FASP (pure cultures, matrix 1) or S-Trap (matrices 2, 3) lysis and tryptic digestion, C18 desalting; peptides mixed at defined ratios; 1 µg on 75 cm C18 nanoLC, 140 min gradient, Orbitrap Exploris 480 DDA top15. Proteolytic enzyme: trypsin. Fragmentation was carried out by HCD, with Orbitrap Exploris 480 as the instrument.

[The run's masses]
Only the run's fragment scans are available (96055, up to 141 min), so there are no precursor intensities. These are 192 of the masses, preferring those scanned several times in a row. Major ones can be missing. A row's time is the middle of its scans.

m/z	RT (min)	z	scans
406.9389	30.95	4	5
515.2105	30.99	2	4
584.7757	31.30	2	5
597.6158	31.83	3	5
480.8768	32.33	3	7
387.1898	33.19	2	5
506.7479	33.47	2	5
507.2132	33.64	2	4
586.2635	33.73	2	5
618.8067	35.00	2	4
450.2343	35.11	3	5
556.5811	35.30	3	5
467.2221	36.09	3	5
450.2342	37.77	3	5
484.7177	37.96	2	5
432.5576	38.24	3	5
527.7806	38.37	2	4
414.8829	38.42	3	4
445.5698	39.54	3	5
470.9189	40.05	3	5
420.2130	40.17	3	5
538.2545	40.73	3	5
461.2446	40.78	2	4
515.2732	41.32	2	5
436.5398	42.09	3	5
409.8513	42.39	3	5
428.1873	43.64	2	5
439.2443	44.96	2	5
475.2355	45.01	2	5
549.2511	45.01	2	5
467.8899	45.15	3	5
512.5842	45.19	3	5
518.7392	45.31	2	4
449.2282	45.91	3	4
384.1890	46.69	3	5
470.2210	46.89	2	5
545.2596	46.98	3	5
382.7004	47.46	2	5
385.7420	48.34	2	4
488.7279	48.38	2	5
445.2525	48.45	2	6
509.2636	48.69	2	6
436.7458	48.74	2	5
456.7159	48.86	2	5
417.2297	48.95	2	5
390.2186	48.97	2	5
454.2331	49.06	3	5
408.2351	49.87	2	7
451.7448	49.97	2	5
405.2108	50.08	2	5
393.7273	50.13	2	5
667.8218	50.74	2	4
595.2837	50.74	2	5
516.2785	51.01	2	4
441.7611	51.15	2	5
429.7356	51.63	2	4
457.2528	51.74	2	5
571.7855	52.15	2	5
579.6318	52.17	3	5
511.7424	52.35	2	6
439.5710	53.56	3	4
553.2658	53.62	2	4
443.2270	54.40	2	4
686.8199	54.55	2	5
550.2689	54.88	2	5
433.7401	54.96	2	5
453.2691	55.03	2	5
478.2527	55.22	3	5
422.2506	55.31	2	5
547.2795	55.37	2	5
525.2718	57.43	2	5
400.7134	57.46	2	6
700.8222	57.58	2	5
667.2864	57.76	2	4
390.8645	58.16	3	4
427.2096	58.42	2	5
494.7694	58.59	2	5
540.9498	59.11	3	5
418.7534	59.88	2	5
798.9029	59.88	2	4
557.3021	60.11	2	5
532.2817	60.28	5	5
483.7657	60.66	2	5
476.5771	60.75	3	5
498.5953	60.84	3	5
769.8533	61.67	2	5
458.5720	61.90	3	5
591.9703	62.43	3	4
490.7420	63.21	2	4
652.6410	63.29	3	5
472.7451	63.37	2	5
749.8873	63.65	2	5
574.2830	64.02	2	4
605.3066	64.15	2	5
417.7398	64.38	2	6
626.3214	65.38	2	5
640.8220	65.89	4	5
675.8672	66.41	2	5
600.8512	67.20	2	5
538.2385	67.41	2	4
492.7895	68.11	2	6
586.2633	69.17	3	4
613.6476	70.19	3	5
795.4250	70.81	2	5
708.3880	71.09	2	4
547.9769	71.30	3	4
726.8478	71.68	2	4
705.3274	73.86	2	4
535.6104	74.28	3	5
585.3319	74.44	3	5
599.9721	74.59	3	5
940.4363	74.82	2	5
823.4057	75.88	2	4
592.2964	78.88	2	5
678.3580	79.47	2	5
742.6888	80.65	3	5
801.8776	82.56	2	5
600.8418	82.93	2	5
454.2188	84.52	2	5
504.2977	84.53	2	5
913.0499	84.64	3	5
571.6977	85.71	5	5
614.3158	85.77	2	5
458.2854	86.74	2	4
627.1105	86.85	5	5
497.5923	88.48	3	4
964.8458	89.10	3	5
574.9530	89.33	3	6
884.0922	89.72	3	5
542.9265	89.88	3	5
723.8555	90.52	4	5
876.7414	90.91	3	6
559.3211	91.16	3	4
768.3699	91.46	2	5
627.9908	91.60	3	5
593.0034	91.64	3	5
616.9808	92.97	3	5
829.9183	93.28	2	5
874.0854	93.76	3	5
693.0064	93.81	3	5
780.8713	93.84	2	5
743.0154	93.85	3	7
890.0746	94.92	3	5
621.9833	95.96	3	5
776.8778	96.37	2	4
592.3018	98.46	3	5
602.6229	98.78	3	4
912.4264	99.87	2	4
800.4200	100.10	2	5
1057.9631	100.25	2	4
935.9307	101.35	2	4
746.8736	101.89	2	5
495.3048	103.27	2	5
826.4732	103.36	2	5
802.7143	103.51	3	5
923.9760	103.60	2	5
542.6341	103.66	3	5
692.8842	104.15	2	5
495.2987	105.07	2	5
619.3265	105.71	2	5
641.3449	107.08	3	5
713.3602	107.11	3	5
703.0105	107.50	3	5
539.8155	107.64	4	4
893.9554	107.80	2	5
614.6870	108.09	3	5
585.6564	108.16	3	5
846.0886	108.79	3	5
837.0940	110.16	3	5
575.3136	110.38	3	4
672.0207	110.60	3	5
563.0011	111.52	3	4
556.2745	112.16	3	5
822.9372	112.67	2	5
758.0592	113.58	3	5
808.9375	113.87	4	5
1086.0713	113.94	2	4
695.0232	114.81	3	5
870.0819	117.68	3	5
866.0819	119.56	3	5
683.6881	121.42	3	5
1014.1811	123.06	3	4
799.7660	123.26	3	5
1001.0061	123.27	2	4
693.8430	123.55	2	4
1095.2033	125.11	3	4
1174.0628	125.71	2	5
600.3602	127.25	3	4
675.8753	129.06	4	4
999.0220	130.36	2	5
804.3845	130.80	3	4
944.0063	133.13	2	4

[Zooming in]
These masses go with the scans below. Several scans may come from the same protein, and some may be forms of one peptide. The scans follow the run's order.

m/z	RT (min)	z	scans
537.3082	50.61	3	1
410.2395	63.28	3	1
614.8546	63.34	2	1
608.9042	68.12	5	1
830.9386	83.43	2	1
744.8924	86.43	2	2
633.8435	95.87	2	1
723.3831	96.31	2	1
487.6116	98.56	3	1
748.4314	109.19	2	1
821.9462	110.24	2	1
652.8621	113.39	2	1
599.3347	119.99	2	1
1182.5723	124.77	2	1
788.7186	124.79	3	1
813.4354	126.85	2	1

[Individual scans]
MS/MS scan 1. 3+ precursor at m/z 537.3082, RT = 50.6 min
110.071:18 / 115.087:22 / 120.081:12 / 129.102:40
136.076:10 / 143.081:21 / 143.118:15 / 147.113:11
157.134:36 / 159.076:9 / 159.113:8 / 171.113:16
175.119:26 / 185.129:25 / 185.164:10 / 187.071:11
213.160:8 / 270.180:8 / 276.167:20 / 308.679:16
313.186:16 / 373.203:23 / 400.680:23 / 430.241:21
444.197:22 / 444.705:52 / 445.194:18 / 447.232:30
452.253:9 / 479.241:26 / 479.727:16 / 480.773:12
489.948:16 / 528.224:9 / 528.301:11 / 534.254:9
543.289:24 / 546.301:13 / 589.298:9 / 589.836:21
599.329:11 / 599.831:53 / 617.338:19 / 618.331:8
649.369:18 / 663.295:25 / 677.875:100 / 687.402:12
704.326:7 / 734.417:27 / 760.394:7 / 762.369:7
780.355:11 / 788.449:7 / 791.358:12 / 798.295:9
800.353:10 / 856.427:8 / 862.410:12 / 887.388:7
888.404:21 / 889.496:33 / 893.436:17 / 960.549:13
Likeliest peptide: AAIGVLKPDEGRVER
P(correct): 99%
Fragment annotation: 175.119: y1, 308.679: y5^2, 373.203: y6^2, 479.241: y8^2, 543.289: y9^2, 599.831: y10^2, 649.369: y11^2, 677.875: y12^2, 452.253: y12^3, 734.417: y13^2, 489.948: y13^3, 143.081: b2, 313.186: b4, 599.329: y5-NH3, 115.087: a2, 270.180: internal-IGV

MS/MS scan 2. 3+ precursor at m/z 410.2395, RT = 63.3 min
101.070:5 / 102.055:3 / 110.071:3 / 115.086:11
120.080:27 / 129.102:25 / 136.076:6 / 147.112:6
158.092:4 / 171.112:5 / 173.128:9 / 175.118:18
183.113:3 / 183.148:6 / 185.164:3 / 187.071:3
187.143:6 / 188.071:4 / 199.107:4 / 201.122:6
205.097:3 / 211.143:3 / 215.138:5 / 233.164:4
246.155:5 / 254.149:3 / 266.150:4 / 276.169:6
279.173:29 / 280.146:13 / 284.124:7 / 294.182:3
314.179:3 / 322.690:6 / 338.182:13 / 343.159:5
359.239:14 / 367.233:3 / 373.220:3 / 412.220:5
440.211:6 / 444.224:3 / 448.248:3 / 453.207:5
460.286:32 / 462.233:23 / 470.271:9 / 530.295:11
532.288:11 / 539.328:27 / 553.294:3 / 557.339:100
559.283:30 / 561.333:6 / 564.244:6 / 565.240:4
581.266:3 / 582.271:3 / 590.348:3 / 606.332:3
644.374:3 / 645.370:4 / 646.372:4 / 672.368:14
Likeliest peptide: FKGEPLPTLAR
P(correct): 99%
Fragment annotation: 175.118: y1, 246.155: y2, 359.239: y3, 460.286: y4, 557.339: y5, 279.173: y5^2, 276.169: b2, 462.233: b4, 559.283: b5, 280.146: b5^2, 672.368: b6, 158.092: y1-NH3, 539.328: y5-H2O, 444.224: b4-H2O, 644.374: a6, 171.112: internal-PT-CO, 183.148: internal-PL-CO, 187.071: internal-GE, 187.143: internal-TL-CO, 199.107: internal-PT, 211.143: internal-PL, 215.138: internal-TL, 284.124: internal-GEP, 412.220: internal-KGEP, 102.055: imm(E), 120.080: imm(F)

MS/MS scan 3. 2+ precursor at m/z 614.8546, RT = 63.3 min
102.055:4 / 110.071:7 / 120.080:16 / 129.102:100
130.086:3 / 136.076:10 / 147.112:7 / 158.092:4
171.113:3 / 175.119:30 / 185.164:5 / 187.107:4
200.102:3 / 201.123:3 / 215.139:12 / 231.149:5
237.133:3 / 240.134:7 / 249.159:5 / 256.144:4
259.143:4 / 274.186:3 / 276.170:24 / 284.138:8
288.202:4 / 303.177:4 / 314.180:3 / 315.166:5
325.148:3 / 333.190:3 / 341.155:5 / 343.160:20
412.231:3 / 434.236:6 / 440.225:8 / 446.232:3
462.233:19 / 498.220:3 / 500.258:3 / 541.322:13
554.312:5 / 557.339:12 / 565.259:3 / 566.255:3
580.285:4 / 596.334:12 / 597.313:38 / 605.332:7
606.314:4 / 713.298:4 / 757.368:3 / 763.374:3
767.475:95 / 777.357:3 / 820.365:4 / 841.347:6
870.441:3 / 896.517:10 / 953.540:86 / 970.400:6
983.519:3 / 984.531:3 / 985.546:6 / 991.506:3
Same neutral mass as scan 2, in a different charge state and at about the same time. The peaks in common include that scan's b2, b4, y1 and y5.
Likeliest peptide: FKGEPLPTLAR
P(correct): 99%
Fragment annotation: 175.119: y1, 557.339: y5, 767.475: y7, 896.517: y8, 953.540: y9, 541.322: y10^2, 276.170: b2, 333.190: b3, 462.233: b4, 158.092: y1-NH3, 259.143: b2-NH3, 434.236: a4, 215.139: internal-TL, 315.166: internal-KGE, 102.055: imm(E), 120.080: imm(F)

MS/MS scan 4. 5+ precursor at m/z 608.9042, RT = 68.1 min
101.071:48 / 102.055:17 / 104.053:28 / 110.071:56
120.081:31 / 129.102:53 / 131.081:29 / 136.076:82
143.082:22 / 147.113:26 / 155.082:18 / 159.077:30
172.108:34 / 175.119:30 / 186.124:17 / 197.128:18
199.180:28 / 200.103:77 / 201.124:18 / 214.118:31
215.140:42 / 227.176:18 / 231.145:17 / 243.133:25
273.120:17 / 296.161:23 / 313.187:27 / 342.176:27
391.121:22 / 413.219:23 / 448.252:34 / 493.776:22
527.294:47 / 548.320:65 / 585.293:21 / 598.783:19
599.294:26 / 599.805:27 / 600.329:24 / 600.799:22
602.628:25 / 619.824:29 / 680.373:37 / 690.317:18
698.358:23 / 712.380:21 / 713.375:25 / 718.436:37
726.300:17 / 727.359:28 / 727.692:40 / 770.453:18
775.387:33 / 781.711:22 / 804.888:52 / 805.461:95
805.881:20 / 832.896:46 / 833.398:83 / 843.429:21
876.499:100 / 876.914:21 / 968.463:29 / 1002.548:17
Likeliest peptide: QAILSGQYSAGDKLPSEHELTETHSVSR
P(correct): 90%
Fragment annotation: 175.119: y1, 448.252: y4, 804.888: y14^2, 727.359: y20^3, 781.711: y21^3, 200.103: b2, 313.187: b3, 296.161: b3-NH3, 680.373: b7-H2O, 843.429: b8-H2O, 101.071: a1, 172.108: a2, 273.120: internal-SGQ, 102.055: imm(E), 110.071: imm(H), 136.076: imm(Y), 727.692: y20^3+i
Further peaks fit a co-eluting peptide: AAAQASGLPLYR, charge 2, m/z 609.34; its peaks: 143.082: b2, 214.118: b3, 342.176: b4, 548.320: y4, 805.461: y7, 876.499: y8

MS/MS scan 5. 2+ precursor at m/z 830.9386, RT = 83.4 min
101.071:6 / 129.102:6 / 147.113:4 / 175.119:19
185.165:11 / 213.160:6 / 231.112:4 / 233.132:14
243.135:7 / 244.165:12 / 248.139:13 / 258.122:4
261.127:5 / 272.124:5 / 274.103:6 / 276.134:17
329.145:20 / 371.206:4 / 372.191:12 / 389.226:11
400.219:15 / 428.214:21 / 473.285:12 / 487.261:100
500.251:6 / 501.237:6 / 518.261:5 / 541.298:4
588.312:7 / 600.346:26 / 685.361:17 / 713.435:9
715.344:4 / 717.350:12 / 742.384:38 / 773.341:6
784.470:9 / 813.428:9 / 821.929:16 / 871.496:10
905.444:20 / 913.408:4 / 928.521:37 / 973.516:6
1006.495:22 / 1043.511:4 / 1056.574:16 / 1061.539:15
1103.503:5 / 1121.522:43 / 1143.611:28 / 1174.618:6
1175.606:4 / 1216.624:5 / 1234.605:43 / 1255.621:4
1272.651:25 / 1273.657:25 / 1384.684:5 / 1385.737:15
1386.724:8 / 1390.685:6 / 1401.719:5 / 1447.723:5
Likeliest peptide: QFLESQGSAIIPQSR
P(correct): 99%
Fragment annotation: 175.119: y1, 487.261: y4, 600.346: y5, 713.435: y6, 784.470: y7, 871.496: y8, 928.521: y9, 1056.574: y10, 1143.611: y11, 1272.651: y12, 1385.737: y13, 276.134: b2, 518.261: b4, 1061.539: b10, 1174.618: b11, 1255.621: y12-NH3, 258.122: b2-H2O, 371.206: b3-H2O, 372.191: b3-NH3, 500.251: b4-H2O, 501.237: b4-NH3, 715.344: b6-H2O, 773.341: b7-NH3, 1043.511: b10-H2O, 101.071: a1, 248.139: a2, 821.929: p-H2O^2, 243.135: internal-LE, 1273.657: y12+i

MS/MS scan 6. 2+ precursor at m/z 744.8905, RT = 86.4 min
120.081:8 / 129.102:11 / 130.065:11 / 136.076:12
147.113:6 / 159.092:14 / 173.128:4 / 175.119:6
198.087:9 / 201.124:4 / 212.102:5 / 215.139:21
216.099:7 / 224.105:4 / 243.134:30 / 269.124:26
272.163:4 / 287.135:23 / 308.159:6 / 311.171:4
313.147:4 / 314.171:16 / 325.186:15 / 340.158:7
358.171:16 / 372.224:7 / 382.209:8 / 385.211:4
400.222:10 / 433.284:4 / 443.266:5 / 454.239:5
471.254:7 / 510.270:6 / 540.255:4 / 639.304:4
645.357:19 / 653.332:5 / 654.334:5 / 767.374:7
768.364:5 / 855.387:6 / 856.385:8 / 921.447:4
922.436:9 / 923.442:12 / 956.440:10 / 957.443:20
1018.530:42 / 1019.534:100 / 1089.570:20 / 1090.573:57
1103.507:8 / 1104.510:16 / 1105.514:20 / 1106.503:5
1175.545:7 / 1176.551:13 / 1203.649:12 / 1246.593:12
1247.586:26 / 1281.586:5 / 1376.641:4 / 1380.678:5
Likeliest peptide: GASAIAPENTIAAFR
P(correct): 90%
Fragment annotation: 175.119: y1, 1018.530: y9, 1089.570: y10, 216.099: b3, 287.135: b4, 400.222: b5, 471.254: b6, 198.087: b3-H2O, 269.124: b4-H2O, 382.209: b5-H2O, 372.224: a5, 120.081: imm(F)

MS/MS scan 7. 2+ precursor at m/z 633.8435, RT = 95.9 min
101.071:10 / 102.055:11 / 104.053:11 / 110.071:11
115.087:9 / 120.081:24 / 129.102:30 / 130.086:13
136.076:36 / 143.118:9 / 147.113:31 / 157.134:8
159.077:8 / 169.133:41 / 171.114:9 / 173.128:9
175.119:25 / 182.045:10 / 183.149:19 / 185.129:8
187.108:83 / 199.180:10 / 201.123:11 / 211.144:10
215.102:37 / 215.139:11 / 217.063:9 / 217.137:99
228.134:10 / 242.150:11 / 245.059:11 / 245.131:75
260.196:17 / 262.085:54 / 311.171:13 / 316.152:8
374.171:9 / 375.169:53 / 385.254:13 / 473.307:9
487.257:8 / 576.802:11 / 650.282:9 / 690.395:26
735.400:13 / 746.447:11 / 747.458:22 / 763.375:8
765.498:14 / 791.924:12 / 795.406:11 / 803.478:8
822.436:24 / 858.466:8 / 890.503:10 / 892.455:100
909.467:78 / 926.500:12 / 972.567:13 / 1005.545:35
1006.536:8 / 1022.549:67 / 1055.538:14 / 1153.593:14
Likeliest peptide: IMISSFDAAALK
P(correct): 99%
Fragment annotation: 147.113: y1, 260.196: y2, 473.307: y5, 735.400: y7, 822.436: y8, 909.467: y9, 1022.549: y10, 1153.593: y11, 245.131: b2, 129.102: y1-H2O, 130.086: y1-NH3, 217.137: a2, 157.134: internal-AL-CO, 173.128: internal-IS-CO, 185.129: internal-AL, 201.123: internal-IS, 104.053: imm(M), 120.081: imm(F)
Further peaks fit a co-eluting peptide: M[+15.9949]NLPGYEWLK, charge 2, m/z 633.81; its peaks: 262.085: b2, 375.169: b3, 795.406: y6, 892.455: y7, 1005.545: y8

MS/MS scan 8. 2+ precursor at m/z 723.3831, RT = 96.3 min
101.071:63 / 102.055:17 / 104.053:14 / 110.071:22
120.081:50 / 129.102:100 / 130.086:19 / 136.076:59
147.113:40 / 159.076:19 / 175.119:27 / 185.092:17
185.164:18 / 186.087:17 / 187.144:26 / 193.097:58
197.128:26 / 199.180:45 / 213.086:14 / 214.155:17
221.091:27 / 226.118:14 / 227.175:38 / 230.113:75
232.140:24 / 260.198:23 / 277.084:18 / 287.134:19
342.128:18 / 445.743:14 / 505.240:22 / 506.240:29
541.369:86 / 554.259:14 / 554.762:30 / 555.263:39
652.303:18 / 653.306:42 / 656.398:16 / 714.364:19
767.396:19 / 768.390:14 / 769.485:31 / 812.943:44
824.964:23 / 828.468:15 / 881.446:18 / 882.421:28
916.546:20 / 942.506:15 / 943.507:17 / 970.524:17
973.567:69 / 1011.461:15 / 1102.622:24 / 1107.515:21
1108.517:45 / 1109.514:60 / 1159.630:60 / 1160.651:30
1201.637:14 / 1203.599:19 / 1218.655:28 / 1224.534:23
Likeliest peptide: TGQGEGFLDPAIIK
P(correct): 99%
Fragment annotation: 147.113: y1, 260.198: y2, 541.369: y5, 656.398: y6, 769.485: y7, 916.546: y8, 973.567: y9, 1102.622: y10, 1159.630: y11, 159.076: b2, 287.134: b3, 129.102: y1-H2O, 130.086: y1-NH3, 101.071: imm(Q), 102.055: imm(E), 120.081: imm(F)

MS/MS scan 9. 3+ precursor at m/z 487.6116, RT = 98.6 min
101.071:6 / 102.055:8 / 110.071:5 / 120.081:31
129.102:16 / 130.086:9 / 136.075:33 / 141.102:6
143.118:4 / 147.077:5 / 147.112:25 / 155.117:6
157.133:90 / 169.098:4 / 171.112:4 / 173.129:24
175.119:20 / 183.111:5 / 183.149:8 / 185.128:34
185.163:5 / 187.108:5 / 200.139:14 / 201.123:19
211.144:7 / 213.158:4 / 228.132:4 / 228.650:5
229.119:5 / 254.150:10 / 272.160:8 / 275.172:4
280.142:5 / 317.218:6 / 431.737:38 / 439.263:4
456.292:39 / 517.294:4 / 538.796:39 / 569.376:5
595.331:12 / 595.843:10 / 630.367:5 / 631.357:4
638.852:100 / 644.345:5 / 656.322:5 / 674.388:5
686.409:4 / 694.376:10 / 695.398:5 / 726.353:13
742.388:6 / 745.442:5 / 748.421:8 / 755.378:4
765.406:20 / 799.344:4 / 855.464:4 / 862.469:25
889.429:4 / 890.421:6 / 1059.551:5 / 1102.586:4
Likeliest peptide: ALSIGFLEEAVRR
P(correct): 99%
Fragment annotation: 175.119: y1, 630.367: y5, 538.796: y9^2, 595.331: y10^2, 638.852: y11^2, 695.398: y12^2, 185.128: b2, 272.160: b3, 742.388: y6-NH3, 855.464: y7-NH3, 1059.551: y9-NH3, 254.150: b3-H2O, 157.133: a2, 143.118: internal-IG-CO, 171.112: internal-IG, 173.129: internal-LS-CO, 183.111: internal-LS-H2O, 201.123: internal-LS, 102.055: imm(E), 120.081: imm(F)
Further peaks fit a co-eluting peptide: AHAIFDAYLPLAR, charge 3, m/z 486.60; its peaks: 280.142: b3, 456.292: y4, 569.376: y5, 726.353: b7

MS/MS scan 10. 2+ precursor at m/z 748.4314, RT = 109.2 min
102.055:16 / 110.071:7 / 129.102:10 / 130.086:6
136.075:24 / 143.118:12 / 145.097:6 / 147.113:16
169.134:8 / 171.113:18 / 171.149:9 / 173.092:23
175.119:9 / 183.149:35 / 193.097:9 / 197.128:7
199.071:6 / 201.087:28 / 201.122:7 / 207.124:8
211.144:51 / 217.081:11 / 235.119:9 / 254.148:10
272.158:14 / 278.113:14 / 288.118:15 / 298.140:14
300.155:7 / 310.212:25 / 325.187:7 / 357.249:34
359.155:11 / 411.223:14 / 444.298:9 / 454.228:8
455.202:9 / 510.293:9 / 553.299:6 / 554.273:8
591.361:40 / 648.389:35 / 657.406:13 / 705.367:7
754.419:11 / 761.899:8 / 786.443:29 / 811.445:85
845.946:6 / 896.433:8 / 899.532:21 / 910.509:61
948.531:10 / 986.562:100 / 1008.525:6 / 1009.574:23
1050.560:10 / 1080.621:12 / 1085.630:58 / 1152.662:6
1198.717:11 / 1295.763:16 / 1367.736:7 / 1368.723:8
Likeliest peptide: AEPLVSLENVGVLR
P(correct): 99%
Fragment annotation: 175.119: y1, 444.298: y4, 657.406: y6, 786.443: y7, 899.532: y8, 986.562: y9, 1085.630: y10, 1198.717: y11, 1295.763: y12, 648.389: y12^2, 201.087: b2, 298.140: b3, 411.223: b4, 510.293: b5, 173.092: a2, 310.212: internal-PLV, 102.055: imm(E)
Further peaks fit a co-eluting peptide: LGTAEVESALVSHNLVSEAAVVGYPHPIK, charge 4, m/z 747.65; its peaks: 147.113: y1, 171.113: b2, 272.158: b3, 357.249: y3, 591.361: y5, 811.445: y7, 910.509: y8, 1080.621: y10, 1367.736: y13

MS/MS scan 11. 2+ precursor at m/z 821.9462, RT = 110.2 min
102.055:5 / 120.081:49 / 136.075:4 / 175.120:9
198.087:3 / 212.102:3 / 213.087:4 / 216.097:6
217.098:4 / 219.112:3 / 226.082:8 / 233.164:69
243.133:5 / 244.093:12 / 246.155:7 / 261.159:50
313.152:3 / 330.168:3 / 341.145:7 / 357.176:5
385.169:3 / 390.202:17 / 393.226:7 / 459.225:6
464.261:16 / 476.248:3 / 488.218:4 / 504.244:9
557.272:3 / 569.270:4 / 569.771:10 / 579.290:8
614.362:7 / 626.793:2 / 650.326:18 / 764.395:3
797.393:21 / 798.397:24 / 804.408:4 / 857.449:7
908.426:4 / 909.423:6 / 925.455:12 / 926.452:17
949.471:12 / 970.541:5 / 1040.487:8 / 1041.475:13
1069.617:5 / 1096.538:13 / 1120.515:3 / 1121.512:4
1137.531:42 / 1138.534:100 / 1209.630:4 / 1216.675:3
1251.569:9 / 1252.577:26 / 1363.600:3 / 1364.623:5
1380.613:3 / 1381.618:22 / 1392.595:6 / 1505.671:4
Likeliest peptide: QGAGIFVLGADPALSAR
P(correct): 75%
Other candidates: other (25%)
Fragment annotation: 175.120: y1, 246.155: y2, 614.362: y6, 857.449: y9, 970.541: y10, 1069.617: y11, 1216.675: y12, 557.272: b6-NH3, 120.081: imm(F)
Further peaks fit a co-eluting peptide: FLENPDQFADAFAR, charge 2, m/z 820.89; its peaks: 261.159: b2, 390.202: b3, 393.226: y3, 464.261: y4, 504.244: b4, 579.290: y5, 650.326: y6, 797.393: y7, 925.455: y8, 1040.487: y9, 1137.531: y10

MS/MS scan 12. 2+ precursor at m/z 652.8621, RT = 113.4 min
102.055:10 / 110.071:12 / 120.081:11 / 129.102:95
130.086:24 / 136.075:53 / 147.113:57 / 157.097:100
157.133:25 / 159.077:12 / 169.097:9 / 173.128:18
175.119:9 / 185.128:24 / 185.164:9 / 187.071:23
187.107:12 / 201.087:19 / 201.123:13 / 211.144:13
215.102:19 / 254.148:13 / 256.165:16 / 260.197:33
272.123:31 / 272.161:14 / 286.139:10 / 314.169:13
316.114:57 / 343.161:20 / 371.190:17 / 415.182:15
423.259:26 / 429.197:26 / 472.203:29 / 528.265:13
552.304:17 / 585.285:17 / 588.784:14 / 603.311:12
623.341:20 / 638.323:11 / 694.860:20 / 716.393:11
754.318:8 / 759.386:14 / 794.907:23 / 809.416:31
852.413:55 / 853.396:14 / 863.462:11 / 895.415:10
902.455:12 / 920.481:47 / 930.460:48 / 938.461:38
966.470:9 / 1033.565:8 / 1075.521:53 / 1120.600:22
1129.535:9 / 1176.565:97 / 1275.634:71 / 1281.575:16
Compared with scan 9, the neutral mass is about 156.10 Da lighter. Shared peaks include scan 9's b2, b3 and y1.
Likeliest peptide: ALSIGFLEEAVR
P(correct): 90%
Fragment annotation: 175.119: y1, 603.311: y5, 716.393: y6, 863.462: y7, 920.481: y8, 1033.565: y9, 1120.600: y10, 185.128: b2, 272.161: b3, 254.148: b3-H2O, 157.133: a2, 102.055: imm(E), 120.081: imm(F)
Further peaks fit a co-eluting peptide: VGVDAEIVTHEWAEYLK, charge 3, m/z 653.67; its peaks: 147.113: y1, 157.097: b2, 256.165: b3, 260.197: y2, 371.190: b4, 423.259: y3, 552.304: y4, 623.341: y5, 809.416: y6, 938.461: y7, 1075.521: y8, 1176.565: y9, 1275.634: y10

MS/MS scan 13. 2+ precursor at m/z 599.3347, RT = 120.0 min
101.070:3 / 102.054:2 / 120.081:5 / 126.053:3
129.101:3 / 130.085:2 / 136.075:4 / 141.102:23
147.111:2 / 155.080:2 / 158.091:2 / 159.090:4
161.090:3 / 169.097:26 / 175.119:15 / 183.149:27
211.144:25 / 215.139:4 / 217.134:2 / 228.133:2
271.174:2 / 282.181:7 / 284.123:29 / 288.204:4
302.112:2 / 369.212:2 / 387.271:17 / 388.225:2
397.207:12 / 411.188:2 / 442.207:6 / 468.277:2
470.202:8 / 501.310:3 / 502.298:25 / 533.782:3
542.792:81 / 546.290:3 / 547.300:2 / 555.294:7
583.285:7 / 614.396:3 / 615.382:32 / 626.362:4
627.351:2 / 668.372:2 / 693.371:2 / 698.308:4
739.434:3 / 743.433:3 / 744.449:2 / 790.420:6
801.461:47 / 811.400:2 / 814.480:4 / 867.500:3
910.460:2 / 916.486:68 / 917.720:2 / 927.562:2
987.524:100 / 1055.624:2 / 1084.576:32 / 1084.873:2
Likeliest peptide: LPADWLDVLR
P(correct): 99%
Fragment annotation: 175.119: y1, 288.204: y2, 387.271: y3, 502.298: y4, 615.382: y5, 801.461: y6, 916.486: y7, 987.524: y8, 1084.576: y9, 542.792: y9^2, 211.144: b2, 282.181: b3, 397.207: b4, 583.285: b5, 811.400: b7, 910.460: b8, 158.091: y1-NH3, 271.174: y2-NH3, 533.782: y9-H2O^2, 183.149: a2, 369.212: a4, 555.294: a5, 141.102: internal-PA-CO, 169.097: internal-PA, 284.123: internal-PAD, 302.112: internal-DW, 470.202: internal-PADW, 698.308: internal-PADWLD, 159.090: imm(W)

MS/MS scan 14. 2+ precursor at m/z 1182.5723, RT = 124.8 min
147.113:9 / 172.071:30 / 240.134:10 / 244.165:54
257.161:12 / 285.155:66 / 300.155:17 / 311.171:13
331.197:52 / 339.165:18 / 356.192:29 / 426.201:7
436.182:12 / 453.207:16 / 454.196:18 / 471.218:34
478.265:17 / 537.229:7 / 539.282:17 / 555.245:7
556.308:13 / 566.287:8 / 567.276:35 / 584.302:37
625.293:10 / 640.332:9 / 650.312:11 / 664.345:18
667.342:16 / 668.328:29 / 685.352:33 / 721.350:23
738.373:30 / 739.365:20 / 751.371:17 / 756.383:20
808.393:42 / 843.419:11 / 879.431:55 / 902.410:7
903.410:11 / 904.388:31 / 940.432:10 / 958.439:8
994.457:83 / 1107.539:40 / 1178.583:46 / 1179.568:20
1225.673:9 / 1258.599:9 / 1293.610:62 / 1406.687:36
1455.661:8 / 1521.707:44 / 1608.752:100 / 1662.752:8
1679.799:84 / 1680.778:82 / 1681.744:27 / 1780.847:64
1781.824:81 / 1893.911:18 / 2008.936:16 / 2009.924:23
Likeliest peptide: GNLADLTASDLDAIDAGSWFSPK
P(correct): 99%
Fragment annotation: 147.113: y1, 244.165: y2, 331.197: y3, 478.265: y4, 664.345: y5, 751.371: y6, 808.393: y7, 879.431: y8, 994.457: y9, 1107.539: y10, 1178.583: y11, 1293.610: y12, 1406.687: y13, 1521.707: y14, 1608.752: y15, 1679.799: y16, 1780.847: y17, 1893.911: y18, 2008.936: y19, 172.071: b2, 285.155: b3, 356.192: b4, 471.218: b5, 584.302: b6, 685.352: b7, 756.383: b8, 843.419: b9, 958.439: b10, 1662.752: y16-NH3, 339.165: b4-NH3, 453.207: b5-H2O, 454.196: b5-NH3, 566.287: b6-H2O, 567.276: b6-NH3, 667.342: b7-H2O, 668.328: b7-NH3, 738.373: b8-H2O, 739.365: b8-NH3, 940.432: b10-H2O, 257.161: a3, 556.308: a6, 300.155: internal-LAD, 2009.924: y19+i

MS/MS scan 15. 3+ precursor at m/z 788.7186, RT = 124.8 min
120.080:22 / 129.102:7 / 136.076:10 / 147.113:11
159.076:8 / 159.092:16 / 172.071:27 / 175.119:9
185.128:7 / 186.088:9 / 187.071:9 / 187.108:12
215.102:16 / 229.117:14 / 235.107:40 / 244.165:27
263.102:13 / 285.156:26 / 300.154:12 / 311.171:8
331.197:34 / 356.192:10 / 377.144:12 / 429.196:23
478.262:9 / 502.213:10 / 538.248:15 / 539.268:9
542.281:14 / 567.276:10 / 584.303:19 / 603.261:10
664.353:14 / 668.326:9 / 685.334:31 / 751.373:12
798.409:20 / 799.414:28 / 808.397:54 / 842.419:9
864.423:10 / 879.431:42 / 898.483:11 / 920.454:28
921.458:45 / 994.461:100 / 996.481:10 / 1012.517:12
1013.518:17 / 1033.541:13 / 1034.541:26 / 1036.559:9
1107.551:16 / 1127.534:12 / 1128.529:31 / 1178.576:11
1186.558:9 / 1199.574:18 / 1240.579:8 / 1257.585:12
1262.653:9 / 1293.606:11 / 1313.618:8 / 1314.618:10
Same neutral mass as scan 14, in a different charge state and at about the same time. The peaks in common include scan 14's y4, y6, y7, y8, y9, y10, y11 and y12.
Likeliest peptide: GNLADLTASDLDAIDAGSWFSPK
P(correct): 99%
Fragment annotation: 147.113: y1, 244.165: y2, 331.197: y3, 478.262: y4, 751.373: y6, 808.397: y7, 879.431: y8, 994.461: y9, 1107.551: y10, 1178.576: y11, 1293.606: y12, 172.071: b2, 285.156: b3, 356.192: b4, 584.303: b6, 1186.558: b12, 1257.585: b13, 129.102: y1-H2O, 567.276: b6-NH3, 668.326: b7-NH3, 1240.579: b13-NH3, 159.076: internal-AS, 185.128: internal-LA, 187.071: internal-AD, 229.117: internal-DL, 235.107: internal-FS, 300.154: internal-LAD, 120.080: imm(F), 159.092: imm(W)
Further peaks fit a co-eluting peptide: DVVDILGAEGFNIGR, charge 2, m/z 787.91; its peaks: 175.119: y1, 215.102: b2, 429.196: b4, 542.281: b5, 920.454: y9, 1033.541: y10

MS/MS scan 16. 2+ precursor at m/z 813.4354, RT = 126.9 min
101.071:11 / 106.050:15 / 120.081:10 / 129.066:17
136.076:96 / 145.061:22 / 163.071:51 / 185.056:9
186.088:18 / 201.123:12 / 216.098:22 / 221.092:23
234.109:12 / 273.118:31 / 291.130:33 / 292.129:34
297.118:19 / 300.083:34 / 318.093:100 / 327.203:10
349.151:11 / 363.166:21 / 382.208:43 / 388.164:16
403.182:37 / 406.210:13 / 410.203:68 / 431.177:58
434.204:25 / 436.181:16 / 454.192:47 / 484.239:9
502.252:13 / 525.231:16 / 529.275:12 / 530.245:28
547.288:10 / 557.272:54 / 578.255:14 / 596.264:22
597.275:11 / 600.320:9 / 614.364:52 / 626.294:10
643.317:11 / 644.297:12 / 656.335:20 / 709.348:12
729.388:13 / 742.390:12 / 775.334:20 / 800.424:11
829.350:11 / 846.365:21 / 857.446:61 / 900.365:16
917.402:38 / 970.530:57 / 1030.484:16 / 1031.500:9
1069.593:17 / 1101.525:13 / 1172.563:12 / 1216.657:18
Likeliest peptide: [-17.0265]-QGAGIFVLGADPALSAR
P(correct): 99%
Fragment annotation: 614.364: y6, 729.388: y7, 800.424: y8, 857.446: y9, 970.530: y10, 1069.593: y11, 1216.657: y12, 297.118: b4, 410.203: b5, 557.272: b6, 656.335: b7, 600.320: y12-NH3^2, 382.208: a5, 529.275: a6, 186.088: internal-GAG, 101.071: imm(Q), 120.081: imm(F)
Further peaks fit a co-eluting peptide: DSDIVNMAAIAAYGAGS, charge 2, m/z 813.38; its peaks: 106.050: y1, 163.071: y2, 234.109: y3, 291.130: y4, 318.093: b3, 431.177: b4, 454.192: y5, 525.231: y6, 530.245: b5, 596.264: y7, 709.348: y8, 846.365: b8, 917.402: b9, 1030.484: b10, 1101.525: b11, 1172.563: b12

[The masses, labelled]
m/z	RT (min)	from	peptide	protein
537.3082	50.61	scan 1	AAIGVLKPDEGRVER	znuC
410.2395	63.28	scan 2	FKGEPLPTLAR	Glycerophosphoryl diester phosphodiesterase (Q1M588)
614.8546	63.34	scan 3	FKGEPLPTLAR	Glycerophosphoryl diester phosphodiesterase (Q1M588)
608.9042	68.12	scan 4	QAILSGQYSAGDKLPSEHELTETHSVSR	GntR family transcriptional regulator (Q1M3E2)
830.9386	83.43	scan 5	QFLESQGSAIIPQSR	GntR family transcriptional regulator (Q1M3E2)
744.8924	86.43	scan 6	GASAIAPENTIAAFR	Glycerophosphoryl diester phosphodiesterase (Q1M588)
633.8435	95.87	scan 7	IMISSFDAAALK	Glycerophosphoryl diester phosphodiesterase (Q1M588)
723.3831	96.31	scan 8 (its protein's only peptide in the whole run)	TGQGEGFLDPAIIK	Solute-binding component of ABC transporter (Q1MGV3) (rests on one peptide)
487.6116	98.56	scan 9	ALSIGFLEEAVRR	Glycerophosphoryl diester phosphodiesterase (Q1M588)
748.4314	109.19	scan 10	AEPLVSLENVGVLR	znuC
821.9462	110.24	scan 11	QGAGIFVLGADPALSAR (uncertain)	GntR family transcriptional regulator (Q1M3E2), if the peptide is right
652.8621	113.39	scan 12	ALSIGFLEEAVR	Glycerophosphoryl diester phosphodiesterase (Q1M588)
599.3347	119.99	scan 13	LPADWLDVLR	Glycerophosphoryl diester phosphodiesterase (Q1M588)
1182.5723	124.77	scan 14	GNLADLTASDLDAIDAGSWFSPK	Glycerophosphoryl diester phosphodiesterase (Q1M588)
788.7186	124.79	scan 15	GNLADLTASDLDAIDAGSWFSPK	Glycerophosphoryl diester phosphodiesterase (Q1M588)
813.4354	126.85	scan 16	[-17.0265]-QGAGIFVLGADPALSAR	GntR family transcriptional regulator (Q1M3E2)

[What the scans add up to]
- Scans 1 and 10: 2 peptides of Zinc import ATP-binding protein ZnuC (znuC, Q1MEG2, Rhizobium johnstonii). These scans cover residues 13-26 and 61-75 of its 303 residues.
- Scans 2, 3, 6, 7, 9, 12, 13, 14 and 15: 7 peptides of Glycerophosphoryl diester phosphodiesterase (pRL120015, Q1M588, Rhizobium johnstonii). These scans cover residues 20-34, 72-105, 150-161, 179-188 and 201-213 of its 249 residues.
- Scans 4, 5 and 16: 3 peptides of GntR family transcriptional regulator (pRL120674, Q1M3E2, Rhizobium johnstonii). These scans cover residues 30-57, 77-93 and 172-186 of its 249 residues. Scan 11 may belong here too.